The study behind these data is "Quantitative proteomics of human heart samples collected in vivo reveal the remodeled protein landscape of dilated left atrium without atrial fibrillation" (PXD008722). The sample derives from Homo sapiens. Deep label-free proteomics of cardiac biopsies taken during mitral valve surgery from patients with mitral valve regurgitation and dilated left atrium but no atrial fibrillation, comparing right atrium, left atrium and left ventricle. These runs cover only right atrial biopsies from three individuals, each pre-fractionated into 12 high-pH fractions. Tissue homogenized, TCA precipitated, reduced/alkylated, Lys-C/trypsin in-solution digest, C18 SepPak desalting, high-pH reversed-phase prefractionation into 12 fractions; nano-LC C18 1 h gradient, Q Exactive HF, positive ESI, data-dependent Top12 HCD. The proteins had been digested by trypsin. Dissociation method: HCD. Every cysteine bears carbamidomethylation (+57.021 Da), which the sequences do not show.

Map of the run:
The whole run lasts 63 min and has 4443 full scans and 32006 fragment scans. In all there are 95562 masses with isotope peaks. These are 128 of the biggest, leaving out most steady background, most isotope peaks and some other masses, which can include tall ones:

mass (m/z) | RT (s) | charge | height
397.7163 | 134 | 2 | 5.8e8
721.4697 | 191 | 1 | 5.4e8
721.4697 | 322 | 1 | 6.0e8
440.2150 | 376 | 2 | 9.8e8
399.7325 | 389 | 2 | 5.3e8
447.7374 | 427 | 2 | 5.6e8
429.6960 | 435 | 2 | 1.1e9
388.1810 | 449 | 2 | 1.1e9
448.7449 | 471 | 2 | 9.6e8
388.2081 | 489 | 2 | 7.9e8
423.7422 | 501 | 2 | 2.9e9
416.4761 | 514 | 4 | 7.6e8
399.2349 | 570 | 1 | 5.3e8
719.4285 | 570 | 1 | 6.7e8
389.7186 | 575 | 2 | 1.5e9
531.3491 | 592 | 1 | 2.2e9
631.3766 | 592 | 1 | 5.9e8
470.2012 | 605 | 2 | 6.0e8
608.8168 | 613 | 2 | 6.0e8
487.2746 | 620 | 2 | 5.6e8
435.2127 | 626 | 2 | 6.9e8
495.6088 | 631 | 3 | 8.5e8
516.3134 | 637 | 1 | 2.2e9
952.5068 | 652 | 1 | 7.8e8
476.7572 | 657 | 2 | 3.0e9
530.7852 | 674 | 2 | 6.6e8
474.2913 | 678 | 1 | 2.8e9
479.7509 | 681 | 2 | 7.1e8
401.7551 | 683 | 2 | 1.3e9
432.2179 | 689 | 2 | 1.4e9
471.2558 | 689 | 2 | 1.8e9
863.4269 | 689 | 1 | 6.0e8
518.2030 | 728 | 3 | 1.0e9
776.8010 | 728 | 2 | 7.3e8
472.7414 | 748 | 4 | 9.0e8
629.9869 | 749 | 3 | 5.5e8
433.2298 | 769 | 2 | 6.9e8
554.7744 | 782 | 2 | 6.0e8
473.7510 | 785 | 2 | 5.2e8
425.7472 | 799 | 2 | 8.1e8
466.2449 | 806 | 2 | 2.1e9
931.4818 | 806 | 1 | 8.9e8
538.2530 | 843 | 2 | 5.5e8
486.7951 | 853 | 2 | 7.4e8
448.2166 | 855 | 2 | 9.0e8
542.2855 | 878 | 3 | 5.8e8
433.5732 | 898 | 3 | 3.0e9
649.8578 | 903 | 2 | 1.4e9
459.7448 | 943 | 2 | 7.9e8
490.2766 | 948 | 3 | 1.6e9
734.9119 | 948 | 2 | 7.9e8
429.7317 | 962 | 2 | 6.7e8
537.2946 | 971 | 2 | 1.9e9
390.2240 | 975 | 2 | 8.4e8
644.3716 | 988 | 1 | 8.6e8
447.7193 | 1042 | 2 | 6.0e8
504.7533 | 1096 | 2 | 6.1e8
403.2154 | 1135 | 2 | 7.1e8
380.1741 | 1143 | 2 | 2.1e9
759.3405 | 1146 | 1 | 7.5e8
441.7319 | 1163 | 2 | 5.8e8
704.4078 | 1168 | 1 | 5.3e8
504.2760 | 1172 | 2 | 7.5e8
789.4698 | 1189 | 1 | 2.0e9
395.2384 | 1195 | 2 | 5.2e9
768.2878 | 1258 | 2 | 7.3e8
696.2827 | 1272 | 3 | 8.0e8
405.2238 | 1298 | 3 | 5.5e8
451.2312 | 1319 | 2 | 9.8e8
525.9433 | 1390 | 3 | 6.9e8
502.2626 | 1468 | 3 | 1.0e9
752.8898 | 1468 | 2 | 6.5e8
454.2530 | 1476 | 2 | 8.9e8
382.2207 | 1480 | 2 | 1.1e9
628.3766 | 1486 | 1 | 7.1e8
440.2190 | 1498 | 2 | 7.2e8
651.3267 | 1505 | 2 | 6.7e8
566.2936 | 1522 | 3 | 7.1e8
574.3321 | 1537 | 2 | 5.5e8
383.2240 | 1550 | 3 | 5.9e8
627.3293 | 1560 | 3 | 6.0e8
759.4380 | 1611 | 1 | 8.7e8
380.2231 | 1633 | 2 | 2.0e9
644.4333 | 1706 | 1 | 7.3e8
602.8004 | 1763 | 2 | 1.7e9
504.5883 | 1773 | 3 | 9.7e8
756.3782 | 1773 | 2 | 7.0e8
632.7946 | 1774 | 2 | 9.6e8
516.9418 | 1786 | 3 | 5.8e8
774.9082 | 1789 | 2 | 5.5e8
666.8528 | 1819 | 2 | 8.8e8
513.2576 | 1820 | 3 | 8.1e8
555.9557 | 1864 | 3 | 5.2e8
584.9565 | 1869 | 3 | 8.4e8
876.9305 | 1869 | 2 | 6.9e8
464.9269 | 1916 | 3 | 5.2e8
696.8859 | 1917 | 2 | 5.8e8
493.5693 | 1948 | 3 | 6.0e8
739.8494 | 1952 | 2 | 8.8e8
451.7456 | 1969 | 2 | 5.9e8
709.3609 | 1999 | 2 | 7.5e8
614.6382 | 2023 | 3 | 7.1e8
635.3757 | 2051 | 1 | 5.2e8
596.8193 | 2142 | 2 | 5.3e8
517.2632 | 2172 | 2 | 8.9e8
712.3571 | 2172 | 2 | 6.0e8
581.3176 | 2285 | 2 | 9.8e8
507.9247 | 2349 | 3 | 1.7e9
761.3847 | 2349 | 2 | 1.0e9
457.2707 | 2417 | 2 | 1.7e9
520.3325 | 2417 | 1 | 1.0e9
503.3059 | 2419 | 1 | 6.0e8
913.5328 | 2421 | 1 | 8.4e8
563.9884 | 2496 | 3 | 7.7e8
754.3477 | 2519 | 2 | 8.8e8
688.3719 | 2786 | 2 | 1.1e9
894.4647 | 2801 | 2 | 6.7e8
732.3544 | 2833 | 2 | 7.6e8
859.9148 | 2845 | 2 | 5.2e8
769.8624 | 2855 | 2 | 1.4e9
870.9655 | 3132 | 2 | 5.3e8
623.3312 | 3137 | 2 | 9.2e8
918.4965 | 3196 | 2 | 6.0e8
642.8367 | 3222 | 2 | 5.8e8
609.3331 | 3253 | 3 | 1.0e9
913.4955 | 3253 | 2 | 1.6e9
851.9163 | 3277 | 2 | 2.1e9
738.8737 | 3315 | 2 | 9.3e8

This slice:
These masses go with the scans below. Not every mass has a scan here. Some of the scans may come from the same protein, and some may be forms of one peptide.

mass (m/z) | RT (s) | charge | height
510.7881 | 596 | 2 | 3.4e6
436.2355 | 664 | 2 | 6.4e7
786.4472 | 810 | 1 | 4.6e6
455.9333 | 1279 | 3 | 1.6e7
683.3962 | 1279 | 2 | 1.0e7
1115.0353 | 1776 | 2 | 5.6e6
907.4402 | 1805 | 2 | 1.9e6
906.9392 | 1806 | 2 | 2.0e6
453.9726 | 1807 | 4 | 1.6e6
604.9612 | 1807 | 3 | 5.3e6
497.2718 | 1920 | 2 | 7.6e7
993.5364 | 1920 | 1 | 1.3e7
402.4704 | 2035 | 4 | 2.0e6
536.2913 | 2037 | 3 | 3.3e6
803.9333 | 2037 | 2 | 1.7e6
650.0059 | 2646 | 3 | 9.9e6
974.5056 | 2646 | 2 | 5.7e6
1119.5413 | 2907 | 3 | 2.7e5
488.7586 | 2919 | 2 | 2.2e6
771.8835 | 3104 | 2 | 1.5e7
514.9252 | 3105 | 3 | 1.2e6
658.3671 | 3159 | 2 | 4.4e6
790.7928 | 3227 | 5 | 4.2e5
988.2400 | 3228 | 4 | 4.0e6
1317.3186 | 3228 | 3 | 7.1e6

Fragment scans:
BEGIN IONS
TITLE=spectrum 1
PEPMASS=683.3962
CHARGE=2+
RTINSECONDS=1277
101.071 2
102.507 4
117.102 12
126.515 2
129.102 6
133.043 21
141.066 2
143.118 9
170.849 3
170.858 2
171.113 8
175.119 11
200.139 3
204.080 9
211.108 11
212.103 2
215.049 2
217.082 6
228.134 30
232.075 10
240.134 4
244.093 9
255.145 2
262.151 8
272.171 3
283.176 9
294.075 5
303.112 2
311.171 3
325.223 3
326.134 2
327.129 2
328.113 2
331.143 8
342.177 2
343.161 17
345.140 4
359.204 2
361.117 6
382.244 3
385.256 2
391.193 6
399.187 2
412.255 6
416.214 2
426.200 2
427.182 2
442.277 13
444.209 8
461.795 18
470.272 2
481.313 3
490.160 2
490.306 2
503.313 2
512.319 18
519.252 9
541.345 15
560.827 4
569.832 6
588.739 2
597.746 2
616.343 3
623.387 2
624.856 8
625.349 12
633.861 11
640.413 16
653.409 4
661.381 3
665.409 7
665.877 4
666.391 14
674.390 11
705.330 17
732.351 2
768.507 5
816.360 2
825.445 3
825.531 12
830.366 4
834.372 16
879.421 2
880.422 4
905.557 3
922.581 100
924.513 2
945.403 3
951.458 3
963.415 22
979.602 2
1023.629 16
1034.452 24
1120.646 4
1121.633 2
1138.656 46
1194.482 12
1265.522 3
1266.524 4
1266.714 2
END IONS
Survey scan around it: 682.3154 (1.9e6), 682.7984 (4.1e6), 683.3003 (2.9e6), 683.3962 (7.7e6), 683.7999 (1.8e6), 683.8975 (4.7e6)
Fragment ions:
175.119 → y1
385.256 → y3
442.277 → y4
541.345 → y5
640.413 → y6
768.507 → y7
825.531 → y8
922.581 → y9
461.795 → y9^2
1023.629 → y10
512.319 → y10^2
1138.656 → y11
569.832 → y11^2
1266.714 → y12
633.861 → y12^2
228.134 → b2
343.161 → b3
444.209 → b4
825.445 → b8
924.513 → b9
623.387 → y6-17
905.557 → y9-17
503.313 → y10-18^2
1120.646 → y11-18
1121.633 → y11-17
560.827 → y11-18^2
624.856 → y12-18^2
625.349 → y12-17^2
211.108 → b2-17
326.134 → b3-17
426.200 → b4-18
427.182 → b4-17
200.139 → a2
416.214 → a4
674.390 → prec-18^2
217.082 → int(DT)
244.093 → int(QD)
283.176 → int(PGK)
327.129 → int(QDT-18)
345.140 → int(QDT)
382.244 → int(PGKV)
481.313 → int(PGKVV)
101.071 → Q immonium
Peptide candidates:
* VQDTPGKVVGPIR: 0.98
From: Titin (TTN, Q8WZ42)
Another precursor seems to contribute: VACAEEWQESR/2 at m/z 682.80, with b2 171.113, y2 262.151, b3 331.143, y3 391.193, y4 519.252, y5 705.330, y6 834.372, y7 963.415, y8 1034.452, y9 1194.482, y10 1265.522

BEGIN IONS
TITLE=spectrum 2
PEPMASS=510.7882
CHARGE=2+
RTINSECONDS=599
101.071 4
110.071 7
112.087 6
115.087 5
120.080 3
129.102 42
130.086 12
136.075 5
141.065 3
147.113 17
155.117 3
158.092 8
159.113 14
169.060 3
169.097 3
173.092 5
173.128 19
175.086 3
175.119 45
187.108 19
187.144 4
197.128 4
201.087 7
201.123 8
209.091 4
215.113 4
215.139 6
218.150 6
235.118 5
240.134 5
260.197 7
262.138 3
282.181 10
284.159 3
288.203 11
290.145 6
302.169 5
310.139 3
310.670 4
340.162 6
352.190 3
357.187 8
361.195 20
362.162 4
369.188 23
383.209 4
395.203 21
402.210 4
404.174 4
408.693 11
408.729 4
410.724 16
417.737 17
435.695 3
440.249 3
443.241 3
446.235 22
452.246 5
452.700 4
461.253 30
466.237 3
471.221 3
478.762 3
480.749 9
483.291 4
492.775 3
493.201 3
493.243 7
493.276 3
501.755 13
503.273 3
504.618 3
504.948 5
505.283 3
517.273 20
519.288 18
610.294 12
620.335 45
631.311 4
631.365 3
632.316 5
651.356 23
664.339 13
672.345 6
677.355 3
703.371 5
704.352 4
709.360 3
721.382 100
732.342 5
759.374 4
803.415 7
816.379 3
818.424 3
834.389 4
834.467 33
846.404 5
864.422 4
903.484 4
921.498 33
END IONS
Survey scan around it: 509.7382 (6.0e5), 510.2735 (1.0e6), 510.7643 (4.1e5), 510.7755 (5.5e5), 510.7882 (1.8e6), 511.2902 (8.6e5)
Fragment ions:
175.119 → y1
290.145 → y2
519.288 → y4
620.335 → y5
310.670 → y5^2
721.382 → y6
361.195 → y6^2
834.467 → y7
417.737 → y7^2
921.498 → y8
461.253 → y8^2
187.108 → b2
158.092 → y1-17
703.371 → y6-18
704.352 → y6-17
352.190 → y6-18^2
408.729 → y7-18^2
903.484 → y8-18
452.246 → y8-18^2
169.097 → b2-18
282.181 → b3-18
159.113 → a2
173.128 → int(SI-28)
187.144 → int(IT-28)
197.128 → int(IT-18)
201.123 → int(SI)
215.139 → int(IT)
284.159 → int(SIT-18)
302.169 → int(SIT)
112.087 → R-17 immonium
Peptide candidates:
* VSITTTKDR: 0.99
From: Titin (TTN, Q8WZ42)

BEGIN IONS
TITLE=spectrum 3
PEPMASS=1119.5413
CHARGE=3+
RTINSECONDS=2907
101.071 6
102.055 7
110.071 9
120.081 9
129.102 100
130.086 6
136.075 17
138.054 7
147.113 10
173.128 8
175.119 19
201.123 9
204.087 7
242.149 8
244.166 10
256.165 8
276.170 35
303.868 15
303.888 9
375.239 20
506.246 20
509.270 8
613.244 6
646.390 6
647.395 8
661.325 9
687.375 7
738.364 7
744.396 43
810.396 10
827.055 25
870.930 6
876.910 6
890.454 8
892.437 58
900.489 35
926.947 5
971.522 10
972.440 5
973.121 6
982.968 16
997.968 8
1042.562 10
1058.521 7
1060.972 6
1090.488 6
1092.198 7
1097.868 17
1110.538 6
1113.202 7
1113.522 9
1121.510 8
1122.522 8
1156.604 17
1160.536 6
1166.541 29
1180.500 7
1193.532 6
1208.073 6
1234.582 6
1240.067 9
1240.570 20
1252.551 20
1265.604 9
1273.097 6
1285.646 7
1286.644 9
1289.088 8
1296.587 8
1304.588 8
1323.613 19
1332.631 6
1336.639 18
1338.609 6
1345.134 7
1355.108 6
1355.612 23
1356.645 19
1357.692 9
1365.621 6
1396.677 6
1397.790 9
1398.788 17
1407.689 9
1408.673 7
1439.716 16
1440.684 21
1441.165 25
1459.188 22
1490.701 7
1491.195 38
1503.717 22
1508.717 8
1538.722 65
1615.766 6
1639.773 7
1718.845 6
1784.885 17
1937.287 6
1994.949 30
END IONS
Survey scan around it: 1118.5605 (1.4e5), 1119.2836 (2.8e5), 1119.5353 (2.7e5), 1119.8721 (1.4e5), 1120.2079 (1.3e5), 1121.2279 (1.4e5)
Fragment ions:
175.119 → y1
687.375 → y7
744.396 → y8
900.489 → y10
971.522 → y11
1042.562 → y12
1156.604 → y13
1285.646 → y14
1503.717 → y16
1240.067 → y24^2
1304.588 → y25^2
1355.108 → y26^2
276.170 → b2
375.239 → b3
646.390 → b6
1615.766 → b14
876.910 → b15^2
1490.701 → b29^2
1439.716 → y16-64
1208.073 → y24-64^2
661.325 → b12-18^2
1538.722 → b30-17^2
1113.202 → prec-17^3
102.055 → E immonium
110.071 → H immonium
120.081 → F immonium
136.075 → Y immonium
647.395 → b6 M+1
1240.570 → y24^2 M+1
1286.644 → y14 M+1
1355.612 → y26^2 M+1
1491.195 → b29^2 M+1
Peptide candidates:
* FKVTGLTEGNEYEFHVM(+15.99)AENAAGVGPASGISR isolated at M+2: 0.99
From: Titin (TTN, Q8WZ42)

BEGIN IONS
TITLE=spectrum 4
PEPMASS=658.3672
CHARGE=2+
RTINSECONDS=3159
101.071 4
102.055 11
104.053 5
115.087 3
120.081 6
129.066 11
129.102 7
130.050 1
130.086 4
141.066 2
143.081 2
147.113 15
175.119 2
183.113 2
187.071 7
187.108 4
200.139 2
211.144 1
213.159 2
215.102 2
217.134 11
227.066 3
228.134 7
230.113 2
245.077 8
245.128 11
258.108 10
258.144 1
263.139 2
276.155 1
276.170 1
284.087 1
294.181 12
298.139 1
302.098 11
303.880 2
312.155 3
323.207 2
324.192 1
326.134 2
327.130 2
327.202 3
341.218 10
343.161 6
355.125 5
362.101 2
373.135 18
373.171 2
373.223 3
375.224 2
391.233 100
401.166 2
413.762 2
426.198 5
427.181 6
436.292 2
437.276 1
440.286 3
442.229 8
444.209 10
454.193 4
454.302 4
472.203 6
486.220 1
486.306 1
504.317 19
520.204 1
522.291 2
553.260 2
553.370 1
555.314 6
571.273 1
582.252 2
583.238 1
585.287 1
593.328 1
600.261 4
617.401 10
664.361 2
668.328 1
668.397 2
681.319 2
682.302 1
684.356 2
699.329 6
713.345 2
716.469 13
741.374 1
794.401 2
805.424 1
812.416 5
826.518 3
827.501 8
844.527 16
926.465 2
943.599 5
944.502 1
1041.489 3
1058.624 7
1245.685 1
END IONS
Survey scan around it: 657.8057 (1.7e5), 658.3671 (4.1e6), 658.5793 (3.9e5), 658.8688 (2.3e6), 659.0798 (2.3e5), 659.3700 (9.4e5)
Fragment ions:
147.113 → y1
294.181 → y2
391.233 → y3
504.317 → y4
617.401 → y5
716.469 → y6
844.527 → y7
943.599 → y8
1058.624 → y9
129.066 → b2
258.108 → b3
373.135 → b4
472.203 → b5
600.261 → b6
699.329 → b7
812.416 → b8
129.102 → y1-18
130.086 → y1-17
276.170 → y2-18
373.223 → y3-18
486.306 → y4-18
827.501 → y7-17
355.125 → b4-18
454.193 → b5-18
582.252 → b6-18
583.238 → b6-17
681.319 → b7-18
682.302 → b7-17
794.401 → b8-18
101.071 → a2
230.113 → a3
444.209 → a5
187.071 → int(GE)
187.108 → int(DV-28)
200.139 → int(VQ-28)
211.144 → int(IP)
213.159 → int(VL)
215.102 → int(DV)
217.134 → int(PF-28)
227.066 → int(ED-18)
228.134 → int(VQ)
245.077 → int(ED)
245.128 → int(PF)
284.087 → int(GED-18)
302.098 → int(GED)
327.202 → int(VQV)
341.218 → int(QVL)
343.161 → int(DVQ)
401.166 → int(GEDV)
440.286 → int(VQVL)
442.229 → int(DVQV)
454.302 → int(QVLI)
102.055 → E immonium
120.081 → F immonium
Peptide candidates:
* AGEDVQVLIPFK: 0.99
From: Titin (TTN, Q8WZ42)

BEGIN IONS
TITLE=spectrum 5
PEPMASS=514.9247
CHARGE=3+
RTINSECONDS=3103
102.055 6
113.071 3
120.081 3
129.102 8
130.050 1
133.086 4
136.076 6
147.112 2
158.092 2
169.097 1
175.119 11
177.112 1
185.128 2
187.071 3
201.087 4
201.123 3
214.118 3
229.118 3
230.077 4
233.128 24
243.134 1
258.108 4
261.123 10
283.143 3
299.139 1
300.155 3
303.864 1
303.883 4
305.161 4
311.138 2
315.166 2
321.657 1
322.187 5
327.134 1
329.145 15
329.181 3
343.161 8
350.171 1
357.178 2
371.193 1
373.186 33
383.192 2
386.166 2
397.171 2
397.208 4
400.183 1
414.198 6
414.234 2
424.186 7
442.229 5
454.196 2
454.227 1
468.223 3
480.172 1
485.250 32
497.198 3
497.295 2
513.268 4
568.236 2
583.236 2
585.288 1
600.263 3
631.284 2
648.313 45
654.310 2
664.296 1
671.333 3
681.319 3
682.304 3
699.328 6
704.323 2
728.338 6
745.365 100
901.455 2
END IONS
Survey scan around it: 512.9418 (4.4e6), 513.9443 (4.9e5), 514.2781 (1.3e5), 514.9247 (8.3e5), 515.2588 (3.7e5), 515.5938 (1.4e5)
Fragment ions:
175.119 → y1
322.187 → y2
485.250 → y3
648.313 → y4
745.365 → y5
373.186 → y5^2
901.455 → y7
214.118 → b2
329.145 → b3
442.229 → b4
513.268 → b5
699.328 → b7
158.092 → y1-17
305.161 → y2-17
468.223 → y3-17
631.284 → y4-17
728.338 → y5-17
311.138 → b3-18
681.319 → b7-18
682.304 → b7-17
414.234 → a4
671.333 → a7
185.128 → int(LA)
187.071 → int(EG)
201.087 → int(AE)
201.123 → int(DL-28)
229.118 → int(DL)
230.077 → int(ND)
233.128 → int(PY-28)
258.108 → int(AEG)
261.123 → int(PY)
299.139 → int(YY-28)
300.155 → int(DLA)
327.134 → int(YY)
343.161 → int(NDL)
357.178 → int(AEGV)
371.193 → int(LAEG)
383.192 → int(EGVP)
414.198 → int(NDLA)
424.186 → int(PYY)
102.055 → E immonium
120.081 → F immonium
136.076 → Y immonium
Peptide candidates:
* VNDLAEGVPYYFR: 0.99
From: Titin (TTN, Q8WZ42)

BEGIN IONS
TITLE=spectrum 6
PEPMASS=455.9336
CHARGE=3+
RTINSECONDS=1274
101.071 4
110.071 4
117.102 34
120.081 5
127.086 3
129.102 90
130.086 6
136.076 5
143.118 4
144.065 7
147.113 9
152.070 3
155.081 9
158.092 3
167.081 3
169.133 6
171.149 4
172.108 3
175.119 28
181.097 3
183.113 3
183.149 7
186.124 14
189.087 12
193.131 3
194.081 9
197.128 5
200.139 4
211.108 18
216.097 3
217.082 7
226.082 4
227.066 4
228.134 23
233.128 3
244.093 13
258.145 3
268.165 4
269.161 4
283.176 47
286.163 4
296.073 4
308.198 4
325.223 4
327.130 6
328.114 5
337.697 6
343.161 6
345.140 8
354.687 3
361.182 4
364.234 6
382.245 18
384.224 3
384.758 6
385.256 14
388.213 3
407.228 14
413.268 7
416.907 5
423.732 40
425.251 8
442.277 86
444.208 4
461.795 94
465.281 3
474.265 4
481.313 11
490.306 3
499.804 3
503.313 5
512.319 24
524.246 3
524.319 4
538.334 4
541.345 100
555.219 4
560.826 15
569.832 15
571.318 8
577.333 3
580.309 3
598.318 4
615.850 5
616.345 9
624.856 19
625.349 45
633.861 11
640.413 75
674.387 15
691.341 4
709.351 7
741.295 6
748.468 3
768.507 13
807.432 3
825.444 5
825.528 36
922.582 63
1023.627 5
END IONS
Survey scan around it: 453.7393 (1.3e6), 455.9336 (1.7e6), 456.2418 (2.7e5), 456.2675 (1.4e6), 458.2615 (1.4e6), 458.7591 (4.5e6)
The same neutral mass as scan 1, in a different charge state and at about the same time. The peaks in common include scan 1's y7, y8, y9, y9^2, y10, y10^2, y11^2 and y12^2.
Fragment ions:
175.119 → y1
385.256 → y3
193.131 → y3^2
442.277 → y4
541.345 → y5
640.413 → y6
768.507 → y7
384.758 → y7^2
825.528 → y8
413.268 → y8^2
922.582 → y9
461.795 → y9^2
1023.627 → y10
512.319 → y10^2
569.832 → y11^2
633.861 → y12^2
228.134 → b2
343.161 → b3
444.208 → b4
825.444 → b8
158.092 → y1-17
425.251 → y4-17
524.319 → y5-17
503.313 → y10-18^2
560.826 → y11-18^2
624.856 → y12-18^2
625.349 → y12-17^2
211.108 → b2-17
709.351 → b7-17
354.687 → b7-18^2
807.432 → b8-18
200.139 → a2
127.086 → int(PG-28)
155.081 → int(PG)
186.124 → int(GK)
189.087 → int(DT-28)
216.097 → int(QD-28)
217.082 → int(DT)
244.093 → int(QD)
268.165 → int(GPI)
283.176 → int(PGK)
327.130 → int(QDT-18)
345.140 → int(QDT)
382.245 → int(PGKV)
384.224 → int(TPGK)
481.313 → int(PGKVV)
538.334 → int(PGKVVG)
101.071 → Q immonium
Peptide candidates:
* VQDTPGKVVGPIR: 0.99
From: Titin (TTN, Q8WZ42)

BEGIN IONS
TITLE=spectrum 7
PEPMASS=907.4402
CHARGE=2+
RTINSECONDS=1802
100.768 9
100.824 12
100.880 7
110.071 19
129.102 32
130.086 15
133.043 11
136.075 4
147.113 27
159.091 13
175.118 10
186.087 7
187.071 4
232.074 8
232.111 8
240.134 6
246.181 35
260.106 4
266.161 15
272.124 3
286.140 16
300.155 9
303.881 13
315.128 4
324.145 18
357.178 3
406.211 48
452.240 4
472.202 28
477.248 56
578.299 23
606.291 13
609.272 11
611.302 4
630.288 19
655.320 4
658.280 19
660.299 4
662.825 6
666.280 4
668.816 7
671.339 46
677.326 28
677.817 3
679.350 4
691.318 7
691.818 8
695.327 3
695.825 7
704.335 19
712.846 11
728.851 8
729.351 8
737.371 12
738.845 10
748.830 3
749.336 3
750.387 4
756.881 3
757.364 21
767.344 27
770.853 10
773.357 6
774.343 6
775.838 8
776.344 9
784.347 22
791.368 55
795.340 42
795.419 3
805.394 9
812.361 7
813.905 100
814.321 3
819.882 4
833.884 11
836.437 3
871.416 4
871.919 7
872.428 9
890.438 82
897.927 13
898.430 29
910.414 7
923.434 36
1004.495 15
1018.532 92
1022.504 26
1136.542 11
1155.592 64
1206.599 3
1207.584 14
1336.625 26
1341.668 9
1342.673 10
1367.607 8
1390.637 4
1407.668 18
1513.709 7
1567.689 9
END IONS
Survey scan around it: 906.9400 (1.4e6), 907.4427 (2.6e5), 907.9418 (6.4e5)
Fragment ions:
147.113 → y1
246.181 → y2
406.211 → y3
477.248 → y4
606.291 → y5
677.326 → y6
791.368 → y7
890.438 → y8
1018.532 → y9
1155.592 → y10
578.299 → y10^2
1341.668 → y11
671.339 → y11^2
728.851 → y12^2
1513.709 → y13
757.364 → y13^2
813.905 → y14^2
871.416 → y15^2
187.071 → b2
300.155 → b3
357.178 → b4
472.202 → b5
658.280 → b6
795.340 → b7
923.434 → b8
1022.504 → b9
1136.542 → b10
1207.584 → b11
1336.625 → b12
668.816 → b12^2
1407.668 → b13
704.335 → b13^2
1567.689 → b14
784.347 → b14^2
833.884 → b15^2
129.102 → y1-18
130.086 → y1-17
660.299 → y6-17
773.357 → y7-18
774.343 → y7-17
872.428 → y8-18
662.825 → y11-17^2
805.394 → y14-17^2
1004.495 → b9-18
1390.637 → b13-17
695.327 → b13-18^2
695.825 → b13-17^2
775.838 → b14-17^2
630.288 → a6
767.344 → a7
897.927 → prec-18^2
898.430 → prec-17^2
186.087 → int(NA)
232.074 → int(AC)
232.111 → int(CV-28)
260.106 → int(CV)
266.161 → int(HK)
272.124 → int(AEA)
286.140 → int(DLG)
315.128 → int(NAE)
324.145 → int(WH)
452.240 → int(WHK)
110.071 → H immonium
133.043 → C(cam) immonium
159.091 → W immonium
729.351 → y12^2 M+1
776.344 → b14-17^2 M+1
871.919 → y15^2 M+1
1342.673 → y11 M+1
Peptide candidates:
* ADLGDWHKVNAEACVK isolated at M+1: 0.99
From: Titin (TTN, Q8WZ42)

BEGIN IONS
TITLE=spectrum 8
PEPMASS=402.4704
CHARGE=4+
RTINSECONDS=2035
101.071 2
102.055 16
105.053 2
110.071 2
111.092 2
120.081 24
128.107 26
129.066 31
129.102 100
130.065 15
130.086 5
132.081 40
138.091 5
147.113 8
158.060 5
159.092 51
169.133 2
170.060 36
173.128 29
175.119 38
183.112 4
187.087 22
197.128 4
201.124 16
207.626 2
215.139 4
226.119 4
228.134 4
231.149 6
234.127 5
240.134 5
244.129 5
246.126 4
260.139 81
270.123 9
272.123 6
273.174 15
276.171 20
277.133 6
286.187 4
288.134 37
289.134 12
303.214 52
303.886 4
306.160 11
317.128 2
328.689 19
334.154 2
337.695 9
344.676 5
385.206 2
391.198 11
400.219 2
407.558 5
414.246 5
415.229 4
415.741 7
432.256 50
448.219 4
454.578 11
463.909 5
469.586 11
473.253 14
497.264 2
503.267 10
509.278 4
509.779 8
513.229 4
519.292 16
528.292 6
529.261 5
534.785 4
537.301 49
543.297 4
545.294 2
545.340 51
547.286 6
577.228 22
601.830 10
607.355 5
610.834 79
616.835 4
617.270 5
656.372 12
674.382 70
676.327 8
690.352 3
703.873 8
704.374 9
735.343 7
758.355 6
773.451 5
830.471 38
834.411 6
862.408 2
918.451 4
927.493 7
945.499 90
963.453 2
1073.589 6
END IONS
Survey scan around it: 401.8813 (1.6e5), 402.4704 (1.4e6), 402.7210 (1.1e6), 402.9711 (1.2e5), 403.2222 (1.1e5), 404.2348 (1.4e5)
Fragment ions:
175.119 → y1
303.214 → y2
432.256 → y3
545.340 → y4
273.174 → y4^2
674.382 → y5
337.695 → y5^2
773.451 → y6
830.471 → y7
415.741 → y7^2
945.499 → y8
473.253 → y8^2
1073.589 → y9
537.301 → y9^2
610.834 → y10^2
407.558 → y10^3
703.873 → y11^2
469.586 → y11^3
503.267 → y12^3
201.124 → b2
834.411 → b7
286.187 → y2-17
414.246 → y3-18
415.229 → y3-17
207.626 → y3-18^2
656.372 → y5-18
328.689 → y5-18^2
927.493 → y8-18
528.292 → y9-18^2
601.830 → y10-18^2
183.112 → b2-18
173.128 → a2
244.129 → int(KD)
260.139 → int(TW-28)
270.123 → int(TW-18)
272.123 → int(DGV)
276.171 → int(FK)
288.134 → int(TW)
306.160 → int(WF-28)
334.154 → int(WF)
391.198 → int(FKD)
400.219 → int(KDGV)
448.219 → int(FKDG)
102.055 → E immonium
120.081 → F immonium
159.092 → W immonium
704.374 → y11^2 M+1
Peptide candidates:
* VTWFKDGVEIEKR: 0.99
From: Titin (TTN, Q8WZ42)

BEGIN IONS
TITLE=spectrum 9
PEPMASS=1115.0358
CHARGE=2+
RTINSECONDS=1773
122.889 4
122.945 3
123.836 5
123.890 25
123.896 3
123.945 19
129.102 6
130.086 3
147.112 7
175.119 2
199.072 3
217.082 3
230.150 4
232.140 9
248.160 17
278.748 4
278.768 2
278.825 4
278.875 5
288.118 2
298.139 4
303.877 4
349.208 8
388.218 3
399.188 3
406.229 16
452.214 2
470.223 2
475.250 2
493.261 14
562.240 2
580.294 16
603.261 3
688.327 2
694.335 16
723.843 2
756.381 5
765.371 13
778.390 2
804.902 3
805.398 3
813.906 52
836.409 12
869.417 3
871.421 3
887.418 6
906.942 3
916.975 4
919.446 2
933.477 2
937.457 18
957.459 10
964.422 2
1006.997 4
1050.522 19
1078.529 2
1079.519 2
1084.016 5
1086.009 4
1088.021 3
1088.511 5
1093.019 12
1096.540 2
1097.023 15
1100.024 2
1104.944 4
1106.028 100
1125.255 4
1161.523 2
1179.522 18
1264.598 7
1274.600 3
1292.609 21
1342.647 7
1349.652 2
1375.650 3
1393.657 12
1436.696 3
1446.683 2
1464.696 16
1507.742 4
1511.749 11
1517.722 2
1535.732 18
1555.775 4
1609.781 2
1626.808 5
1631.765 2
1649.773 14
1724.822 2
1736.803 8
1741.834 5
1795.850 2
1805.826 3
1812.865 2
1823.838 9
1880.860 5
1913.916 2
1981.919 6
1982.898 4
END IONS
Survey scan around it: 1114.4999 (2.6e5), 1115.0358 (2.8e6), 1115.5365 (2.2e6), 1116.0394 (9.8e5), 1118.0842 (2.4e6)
Fragment ions:
147.112 → y1
248.160 → y2
349.208 → y3
406.229 → y4
493.261 → y5
580.294 → y6
694.335 → y7
765.371 → y8
836.409 → y9
937.457 → y10
1342.647 → y13
1555.775 → y15
778.390 → y15^2
1626.808 → y16
813.906 → y16^2
1741.834 → y17
871.421 → y17^2
1812.865 → y18
906.942 → y18^2
1913.916 → y19
957.459 → y19^2
1006.997 → y20^2
217.082 → b2
603.261 → b6
887.418 → b9
1179.522 → b11
1292.609 → b12
1393.657 → b13
1464.696 → b14
1535.732 → b15
1649.773 → b16
1736.803 → b17
1823.838 → b18
1880.860 → b19
1981.919 → b20
129.102 → y1-18
130.086 → y1-17
230.150 → y2-18
388.218 → y4-18
475.250 → y5-18
919.446 → y10-18
1609.781 → y16-17
804.902 → y16-18^2
805.398 → y16-17^2
1795.850 → y18-17
199.072 → b2-18
298.139 → b3-18
399.188 → b4-18
470.223 → b5-18
869.417 → b9-18
1161.523 → b11-18
1274.600 → b12-18
1375.650 → b13-18
688.327 → b13-18^2
1446.683 → b14-18
723.843 → b14-18^2
1517.722 → b15-18
1631.765 → b16-18
1805.826 → b18-18
1436.696 → a14
1507.742 → a15
1106.028 → prec-18^2
288.118 → int(TAD)
Peptide candidates:
* ESVTADAGRYEITAANSSGTTK: 0.99
From: Titin (TTN, Q8WZ42)

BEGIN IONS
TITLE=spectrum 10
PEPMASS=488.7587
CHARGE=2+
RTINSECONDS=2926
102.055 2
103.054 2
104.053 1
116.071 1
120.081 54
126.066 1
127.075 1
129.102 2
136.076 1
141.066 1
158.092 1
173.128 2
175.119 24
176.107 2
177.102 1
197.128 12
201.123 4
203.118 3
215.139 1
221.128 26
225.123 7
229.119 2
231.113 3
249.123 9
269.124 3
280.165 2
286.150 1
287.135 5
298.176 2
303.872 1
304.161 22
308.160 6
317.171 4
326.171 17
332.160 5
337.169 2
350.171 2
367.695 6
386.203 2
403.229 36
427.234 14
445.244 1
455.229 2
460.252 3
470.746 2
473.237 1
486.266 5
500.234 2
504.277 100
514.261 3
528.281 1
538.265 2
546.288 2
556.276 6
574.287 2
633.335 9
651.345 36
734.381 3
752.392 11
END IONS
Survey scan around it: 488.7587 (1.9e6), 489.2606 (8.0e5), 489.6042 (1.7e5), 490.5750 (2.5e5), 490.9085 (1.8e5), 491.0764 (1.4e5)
Fragment ions:
175.119 → y1
304.161 → y2
403.229 → y3
504.277 → y4
651.345 → y5
752.392 → y6
225.123 → b2
326.171 → b3
473.237 → b4
574.287 → b5
158.092 → y1-17
286.150 → y2-18
287.135 → y2-17
386.203 → y3-17
486.266 → y4-18
633.335 → y5-18
317.171 → y5-18^2
734.381 → y6-18
367.695 → y6-18^2
308.160 → b3-18
455.229 → b4-18
556.276 → b5-18
197.128 → a2
298.176 → a3
445.244 → a4
546.288 → a5
173.128 → int(TV-28)
201.123 → int(TV)
215.139 → int(LT)
221.128 → int(TF-28)
229.119 → int(VE)
231.113 → int(TF-18)
249.123 → int(TF)
332.160 → int(TFT-18)
350.171 → int(TFT)
102.055 → E immonium
120.081 → F immonium
Peptide candidates:
* (-17.03)-QLTFTVER: 0.99
From: Titin (TTN, Q8WZ42)

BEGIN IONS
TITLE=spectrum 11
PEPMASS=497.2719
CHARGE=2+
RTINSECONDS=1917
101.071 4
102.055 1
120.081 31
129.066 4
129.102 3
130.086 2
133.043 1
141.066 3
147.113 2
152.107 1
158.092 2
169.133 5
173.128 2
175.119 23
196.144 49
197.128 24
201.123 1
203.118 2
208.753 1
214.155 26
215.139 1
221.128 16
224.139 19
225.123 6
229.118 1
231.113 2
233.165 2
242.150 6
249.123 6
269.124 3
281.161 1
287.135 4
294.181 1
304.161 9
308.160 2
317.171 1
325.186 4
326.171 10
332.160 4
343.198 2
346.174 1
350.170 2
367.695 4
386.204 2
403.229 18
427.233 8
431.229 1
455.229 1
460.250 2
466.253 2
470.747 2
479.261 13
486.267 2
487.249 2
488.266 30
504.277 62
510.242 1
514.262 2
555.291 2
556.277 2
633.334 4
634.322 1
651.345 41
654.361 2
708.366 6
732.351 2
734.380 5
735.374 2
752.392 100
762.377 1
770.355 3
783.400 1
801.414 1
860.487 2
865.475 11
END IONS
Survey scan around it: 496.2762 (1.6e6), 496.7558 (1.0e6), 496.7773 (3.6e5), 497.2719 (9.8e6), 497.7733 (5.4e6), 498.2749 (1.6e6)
Relative to scan 10, this peptide measures about 17.03 Da heavier. Shared peaks include scan 10's y1, y2, y3, y4, y5 and y6. Moved by the same mass: scan 10's b2 to 242.150, b3 to 343.198.
Fragment ions:
175.119 → y1
304.161 → y2
403.229 → y3
504.277 → y4
651.345 → y5
752.392 → y6
865.475 → y7
242.150 → b2
343.198 → b3
158.092 → y1-17
287.135 → y2-17
386.204 → y3-17
486.267 → y4-18
487.249 → y4-17
633.334 → y5-18
634.322 → y5-17
317.171 → y5-18^2
734.380 → y6-18
367.695 → y6-18^2
224.139 → b2-18
225.123 → b2-17
325.186 → b3-18
801.414 → b7-18
101.071 → a1
214.155 → a2
488.266 → prec-18^2
173.128 → int(TV-28)
197.128 → int(LT-18)
201.123 → int(TV)
215.139 → int(LT)
221.128 → int(TF-28)
229.118 → int(VE)
231.113 → int(TF-18)
249.123 → int(TF)
332.160 → int(TFT-18)
350.170 → int(TFT)
102.055 → E immonium
120.081 → F immonium
Peptide candidates:
* QLTFTVER: 0.99
From: Titin (TTN, Q8WZ42)

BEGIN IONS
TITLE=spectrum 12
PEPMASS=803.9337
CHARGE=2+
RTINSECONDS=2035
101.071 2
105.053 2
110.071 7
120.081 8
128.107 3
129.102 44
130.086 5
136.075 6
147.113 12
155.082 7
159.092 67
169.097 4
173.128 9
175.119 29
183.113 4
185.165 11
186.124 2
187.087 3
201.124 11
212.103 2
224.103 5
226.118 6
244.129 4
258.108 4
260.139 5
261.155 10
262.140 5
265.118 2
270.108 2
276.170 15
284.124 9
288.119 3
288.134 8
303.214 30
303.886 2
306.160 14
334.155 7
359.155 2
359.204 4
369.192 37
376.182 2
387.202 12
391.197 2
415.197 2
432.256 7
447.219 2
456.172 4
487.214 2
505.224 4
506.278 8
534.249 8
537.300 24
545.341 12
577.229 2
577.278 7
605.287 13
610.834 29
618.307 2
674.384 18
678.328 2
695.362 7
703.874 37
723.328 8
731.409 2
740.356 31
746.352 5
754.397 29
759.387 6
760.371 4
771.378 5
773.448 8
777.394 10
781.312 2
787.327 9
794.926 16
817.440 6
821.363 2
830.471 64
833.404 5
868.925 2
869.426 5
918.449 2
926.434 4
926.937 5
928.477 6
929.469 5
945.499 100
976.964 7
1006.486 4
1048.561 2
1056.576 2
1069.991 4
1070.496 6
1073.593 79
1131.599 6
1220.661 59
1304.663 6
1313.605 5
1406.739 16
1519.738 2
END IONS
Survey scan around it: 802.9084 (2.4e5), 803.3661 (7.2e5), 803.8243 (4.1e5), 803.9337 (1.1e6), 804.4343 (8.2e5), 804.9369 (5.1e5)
The same neutral mass as scan 8, in a different charge state and at about the same time. Recurring here: that scan's y5, y6, y7, y8, y9, y9^2, y10^2 and y11^2.
Fragment ions:
175.119 → y1
303.214 → y2
432.256 → y3
545.341 → y4
674.384 → y5
773.448 → y6
830.471 → y7
945.499 → y8
1073.593 → y9
537.300 → y9^2
1220.661 → y10
610.834 → y10^2
1406.739 → y11
703.874 → y11^2
754.397 → y12^2
201.124 → b2
387.202 → b3
777.394 → b6
928.477 → y8-17
1056.576 → y9-17
695.362 → y11-17^2
183.113 → b2-18
369.192 → b3-18
759.387 → b6-18
760.371 → b6-17
173.128 → a2
359.204 → a3
794.926 → prec-18^2
244.129 → int(KD)
260.139 → int(TW-28)
276.170 → int(FK)
288.134 → int(TW)
306.160 → int(WF-28)
334.155 → int(WF)
391.197 → int(FKD)
577.278 → int(WFKD)
120.081 → F immonium
159.092 → W immonium
Peptide candidates:
* VTWFKDGVEIEKR: 0.99
From: Titin (TTN, Q8WZ42)

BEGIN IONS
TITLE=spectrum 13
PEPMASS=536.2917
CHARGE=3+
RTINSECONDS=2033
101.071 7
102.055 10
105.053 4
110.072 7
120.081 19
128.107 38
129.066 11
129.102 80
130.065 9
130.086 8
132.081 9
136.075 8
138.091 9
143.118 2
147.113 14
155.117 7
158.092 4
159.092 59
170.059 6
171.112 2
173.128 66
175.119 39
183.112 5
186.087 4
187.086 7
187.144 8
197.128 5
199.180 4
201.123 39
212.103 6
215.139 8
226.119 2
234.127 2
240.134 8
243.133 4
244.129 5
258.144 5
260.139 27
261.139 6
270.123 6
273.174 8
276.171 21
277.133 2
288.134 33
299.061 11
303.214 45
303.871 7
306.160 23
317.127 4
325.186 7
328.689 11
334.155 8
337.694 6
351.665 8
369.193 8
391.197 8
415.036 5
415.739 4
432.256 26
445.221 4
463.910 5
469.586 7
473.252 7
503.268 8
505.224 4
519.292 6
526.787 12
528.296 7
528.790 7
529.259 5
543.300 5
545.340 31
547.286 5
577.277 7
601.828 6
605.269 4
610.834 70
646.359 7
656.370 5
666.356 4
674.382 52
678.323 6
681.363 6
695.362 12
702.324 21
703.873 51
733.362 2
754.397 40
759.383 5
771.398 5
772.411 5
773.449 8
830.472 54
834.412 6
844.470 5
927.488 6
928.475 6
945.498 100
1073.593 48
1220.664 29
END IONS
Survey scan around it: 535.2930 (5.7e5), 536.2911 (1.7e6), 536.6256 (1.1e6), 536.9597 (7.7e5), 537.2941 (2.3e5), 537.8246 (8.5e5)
Same neutral mass as scan 12, at another charge and at about the same time. Shared peaks include scan 12's y6, y7, y8, y9, y10, y10^2, y11^2 and y12^2.
Fragment ions:
175.119 → y1
303.214 → y2
432.256 → y3
545.340 → y4
273.174 → y4^2
674.382 → y5
337.694 → y5^2
773.449 → y6
830.472 → y7
415.739 → y7^2
945.498 → y8
473.252 → y8^2
1073.593 → y9
1220.664 → y10
610.834 → y10^2
703.873 → y11^2
469.586 → y11^3
754.397 → y12^2
503.268 → y12^3
201.123 → b2
834.412 → b7
158.092 → y1-17
656.370 → y5-18
328.689 → y5-18^2
927.488 → y8-18
928.475 → y8-17
528.296 → y9-18^2
528.790 → y9-17^2
601.828 → y10-18^2
695.362 → y11-17^2
183.112 → b2-18
369.193 → b3-18
759.383 → b6-18
173.128 → a2
215.139 → int(EI-28)
240.134 → int(EK-18)
243.133 → int(EI)
244.129 → int(KD)
258.144 → int(EK)
260.139 → int(TW-28)
270.123 → int(TW-18)
276.171 → int(FK)
288.134 → int(TW)
306.160 → int(WF-28)
334.155 → int(WF)
391.197 → int(FKD)
577.277 → int(WFKD)
102.055 → E immonium
120.081 → F immonium
159.092 → W immonium
Peptide candidates:
* VTWFKDGVEIEKR: 0.99
From: Titin (TTN, Q8WZ42)

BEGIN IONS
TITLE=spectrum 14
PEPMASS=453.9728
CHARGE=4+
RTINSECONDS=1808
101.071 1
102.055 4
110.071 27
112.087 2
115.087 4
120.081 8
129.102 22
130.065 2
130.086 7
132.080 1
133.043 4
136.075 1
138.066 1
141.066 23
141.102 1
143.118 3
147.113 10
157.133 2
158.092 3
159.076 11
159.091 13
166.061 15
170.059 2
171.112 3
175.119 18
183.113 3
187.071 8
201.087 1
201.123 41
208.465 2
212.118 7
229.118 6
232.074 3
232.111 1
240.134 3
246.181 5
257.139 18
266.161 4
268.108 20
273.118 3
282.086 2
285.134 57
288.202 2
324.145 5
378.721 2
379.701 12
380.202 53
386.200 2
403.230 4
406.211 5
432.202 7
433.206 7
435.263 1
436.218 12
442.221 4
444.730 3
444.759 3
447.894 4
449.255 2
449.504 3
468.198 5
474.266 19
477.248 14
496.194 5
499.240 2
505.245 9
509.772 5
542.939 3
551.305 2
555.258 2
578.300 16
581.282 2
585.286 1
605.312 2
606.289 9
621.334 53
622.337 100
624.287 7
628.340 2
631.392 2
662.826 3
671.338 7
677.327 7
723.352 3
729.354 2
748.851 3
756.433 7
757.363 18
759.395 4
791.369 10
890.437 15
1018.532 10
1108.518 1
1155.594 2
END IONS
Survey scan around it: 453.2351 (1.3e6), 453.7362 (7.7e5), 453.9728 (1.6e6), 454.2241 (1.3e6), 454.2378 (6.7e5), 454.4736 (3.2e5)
Fragment ions:
147.113 → y1
246.181 → y2
406.211 → y3
477.248 → y4
606.289 → y5
677.327 → y6
791.369 → y7
890.437 → y8
1018.532 → y9
509.772 → y9^2
1155.594 → y10
578.300 → y10^2
671.338 → y11^2
447.894 → y11^3
757.363 → y13^2
505.245 → y13^3
542.939 → y14^3
581.282 → y15^3
187.071 → b2
129.102 → y1-18
130.086 → y1-17
662.826 → y11-17^2
748.851 → y13-17^2
159.076 → a2
496.194 → int(GDWH)
551.305 → int(WHKV)
102.055 → E immonium
110.071 → H immonium
133.043 → C(cam) immonium
159.091 → W immonium
Peptide candidates:
* ADLGDWHKVNAEACVK: 0.99
From: Titin (TTN, Q8WZ42)
Another precursor seems to contribute: FHFAIDR/2 at m/z 453.24, with y1 175.119, b2 285.134, y3 403.230, b3 432.202, y4 474.266, y5 621.334

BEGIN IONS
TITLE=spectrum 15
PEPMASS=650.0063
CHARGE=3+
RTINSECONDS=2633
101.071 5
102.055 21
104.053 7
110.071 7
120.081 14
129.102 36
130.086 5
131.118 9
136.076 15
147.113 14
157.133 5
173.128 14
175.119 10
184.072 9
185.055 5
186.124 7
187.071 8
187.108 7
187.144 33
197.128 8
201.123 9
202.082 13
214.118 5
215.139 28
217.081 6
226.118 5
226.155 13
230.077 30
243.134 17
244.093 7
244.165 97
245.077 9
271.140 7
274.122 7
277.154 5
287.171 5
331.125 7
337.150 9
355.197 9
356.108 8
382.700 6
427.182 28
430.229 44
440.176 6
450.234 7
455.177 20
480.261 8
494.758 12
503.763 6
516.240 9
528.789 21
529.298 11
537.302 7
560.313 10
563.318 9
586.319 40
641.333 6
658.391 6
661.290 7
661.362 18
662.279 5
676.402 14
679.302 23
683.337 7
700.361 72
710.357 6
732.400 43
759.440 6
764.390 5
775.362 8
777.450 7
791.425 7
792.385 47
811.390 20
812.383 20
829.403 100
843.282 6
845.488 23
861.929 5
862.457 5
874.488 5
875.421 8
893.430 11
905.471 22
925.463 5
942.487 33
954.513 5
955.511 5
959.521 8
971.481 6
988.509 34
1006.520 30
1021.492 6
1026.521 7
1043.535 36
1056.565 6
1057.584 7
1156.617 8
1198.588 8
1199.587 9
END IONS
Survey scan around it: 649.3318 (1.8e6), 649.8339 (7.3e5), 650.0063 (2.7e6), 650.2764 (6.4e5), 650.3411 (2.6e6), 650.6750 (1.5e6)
Fragment ions:
147.113 → y1
244.165 → y2
187.108 → y3^2
430.229 → y4
529.298 → y5
586.319 → y6
700.361 → y7
829.403 → y8
942.487 → y9
1043.535 → y10
1156.617 → y11
230.077 → b2
331.125 → b3
516.240 → b5
679.302 → b6
792.385 → b7
905.471 → b8
1006.520 → b9
503.763 → b9^2
710.357 → b13^2
129.102 → y1-18
130.086 → y1-17
226.155 → y2-18
355.197 → y3-18
683.337 → y7-17
811.390 → y8-18
812.383 → y8-17
925.463 → y9-17
661.290 → b6-18
662.279 → b6-17
775.362 → b7-17
988.509 → b9-18
494.758 → b9-18^2
202.082 → a2
764.390 → a7
186.124 → int(GK)
187.071 → int(GE)
187.144 → int(LT-28)
197.128 → int(LT-18)
214.118 → int(GVG)
215.139 → int(LT)
217.081 → int(DT)
243.134 → int(IE)
244.093 → int(EN)
271.140 → int(NGV)
277.154 → int(YI)
287.171 → int(TGK)
450.234 → int(TGKY)
102.055 → E immonium
136.076 → Y immonium
Peptide candidates:
* NDTGKYILTIENGVGEPK: 0.99
From: Titin (TTN, Q8WZ42)

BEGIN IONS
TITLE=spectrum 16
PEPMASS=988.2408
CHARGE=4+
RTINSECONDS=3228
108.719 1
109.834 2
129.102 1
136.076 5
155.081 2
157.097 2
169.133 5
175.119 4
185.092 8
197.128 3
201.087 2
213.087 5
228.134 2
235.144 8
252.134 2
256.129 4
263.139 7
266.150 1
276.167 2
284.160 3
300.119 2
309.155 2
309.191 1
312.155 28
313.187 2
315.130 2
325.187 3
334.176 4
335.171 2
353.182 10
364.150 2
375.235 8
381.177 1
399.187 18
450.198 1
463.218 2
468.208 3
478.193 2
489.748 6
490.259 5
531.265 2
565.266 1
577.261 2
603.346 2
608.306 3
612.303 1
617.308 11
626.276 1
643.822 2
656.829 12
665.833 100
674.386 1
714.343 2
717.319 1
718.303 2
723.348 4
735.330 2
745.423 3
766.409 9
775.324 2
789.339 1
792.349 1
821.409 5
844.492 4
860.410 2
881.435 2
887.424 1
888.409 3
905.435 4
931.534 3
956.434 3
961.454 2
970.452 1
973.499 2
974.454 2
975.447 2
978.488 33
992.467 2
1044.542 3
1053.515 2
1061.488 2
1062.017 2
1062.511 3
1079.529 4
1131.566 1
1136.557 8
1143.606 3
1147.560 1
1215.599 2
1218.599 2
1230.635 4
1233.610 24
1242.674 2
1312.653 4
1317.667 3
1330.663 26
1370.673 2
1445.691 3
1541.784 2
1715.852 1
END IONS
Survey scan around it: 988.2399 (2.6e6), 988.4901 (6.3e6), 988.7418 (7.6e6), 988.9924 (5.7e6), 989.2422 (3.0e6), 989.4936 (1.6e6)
Fragment ions:
175.119 → y1
276.167 → y2
375.235 → y3
490.259 → y4
603.346 → y5
766.409 → y6
881.435 → y7
978.488 → y8
489.748 → y8^2
1079.529 → y9
1136.557 → y10
1233.610 → y11
617.308 → y11^2
1330.663 → y12
665.833 → y12^2
1445.691 → y13
723.348 → y13^2
821.409 → y15^2
263.139 → b2
334.176 → b3
463.218 → b4
577.261 → b5
735.330 → b7
792.349 → b8
905.435 → b9
992.467 → b10
1062.017 → b21^2
961.454 → y8-17
1062.511 → y9-17
531.265 → y9-18^2
1215.599 → y11-18
608.306 → y11-18^2
1312.653 → y12-18
656.829 → y12-18^2
714.343 → y13-18^2
717.319 → b7-18
718.303 → b7-17
775.324 → b8-17
887.424 → b9-18
888.409 → b9-17
974.454 → b10-18
975.447 → b10-17
1061.488 → b11-18
235.144 → a2
155.081 → int(PG)
157.097 → int(SP-28)
169.133 → int(PV-28)
185.092 → int(SP)
197.128 → int(PV)
201.087 → int(AE)
213.087 → int(DP)
252.134 → int(PPG)
256.129 → int(PGT)
266.150 → int(VSP-18)
284.160 → int(VSP)
300.119 → int(PSD)
312.155 → int(PVD)
313.187 → int(PSK)
315.130 → int(AEN)
353.182 → int(PPGT)
364.150 → int(YAE)
399.187 → int(SPVD)
468.208 → int(PGTPD)
478.193 → int(YAEN)
674.386 → int(PSKFTL)
136.076 → Y immonium
Peptide candidates:
* VYAENSAGLSSPSDPSKFTLAVSPVDPPGTPDYIDVTR: 0.99
From: Titin (TTN, Q8WZ42)

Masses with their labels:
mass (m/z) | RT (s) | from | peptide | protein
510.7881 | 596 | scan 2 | VSITTTKDR | TTN
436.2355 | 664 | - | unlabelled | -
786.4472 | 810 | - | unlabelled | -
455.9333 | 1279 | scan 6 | VQDTPGKVVGPIR | TTN
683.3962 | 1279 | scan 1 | VQDTPGKVVGPIR | TTN
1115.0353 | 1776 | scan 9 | ESVTADAGRYEITAANSSGTTK | TTN
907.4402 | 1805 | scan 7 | ADLGDWHKVNAEACVK isolated at M+1 | TTN
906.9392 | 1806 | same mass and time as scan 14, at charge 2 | ADLGDWHKVNAEACVK | TTN
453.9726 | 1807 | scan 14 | ADLGDWHKVNAEACVK | TTN
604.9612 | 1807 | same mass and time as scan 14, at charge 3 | ADLGDWHKVNAEACVK | TTN
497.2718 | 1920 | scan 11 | QLTFTVER | TTN
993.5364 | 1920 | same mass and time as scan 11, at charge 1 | QLTFTVER | TTN
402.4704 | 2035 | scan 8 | VTWFKDGVEIEKR | TTN
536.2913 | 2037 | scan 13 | VTWFKDGVEIEKR | TTN
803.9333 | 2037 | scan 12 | VTWFKDGVEIEKR | TTN
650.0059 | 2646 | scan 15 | NDTGKYILTIENGVGEPK | TTN
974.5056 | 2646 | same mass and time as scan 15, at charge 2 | NDTGKYILTIENGVGEPK | TTN
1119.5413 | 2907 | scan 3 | FKVTGLTEGNEYEFHVM(+15.99)AENAAGVGPASGISR isolated at M+2 | TTN
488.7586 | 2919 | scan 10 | (-17.03)-QLTFTVER | TTN
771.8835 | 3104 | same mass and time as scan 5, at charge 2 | VNDLAEGVPYYFR | TTN
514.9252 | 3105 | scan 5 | VNDLAEGVPYYFR | TTN
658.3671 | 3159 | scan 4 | AGEDVQVLIPFK | TTN
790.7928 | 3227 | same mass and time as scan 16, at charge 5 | VYAENSAGLSSPSDPSKFTLAVSPVDPPGTPDYIDVTR | TTN
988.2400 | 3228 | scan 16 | VYAENSAGLSSPSDPSKFTLAVSPVDPPGTPDYIDVTR | TTN
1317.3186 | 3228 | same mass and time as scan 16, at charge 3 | VYAENSAGLSSPSDPSKFTLAVSPVDPPGTPDYIDVTR | TTN

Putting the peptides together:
- Scans 1, 2, 3, 4, 5, 6, 7, 8, 9, 10, 11, 12, 13, 14, 15 and 16: 11 peptides of Titin (TTN, Q8WZ42). These scans cover residues 27465-27486, 28212-28223, 28264-28281, 28758-28795, 28917-28929, 28975-28987, 29139-29170, 29222-29237, 29436-29448, 29527-29534 and 29621-29629 of its 34350 residues.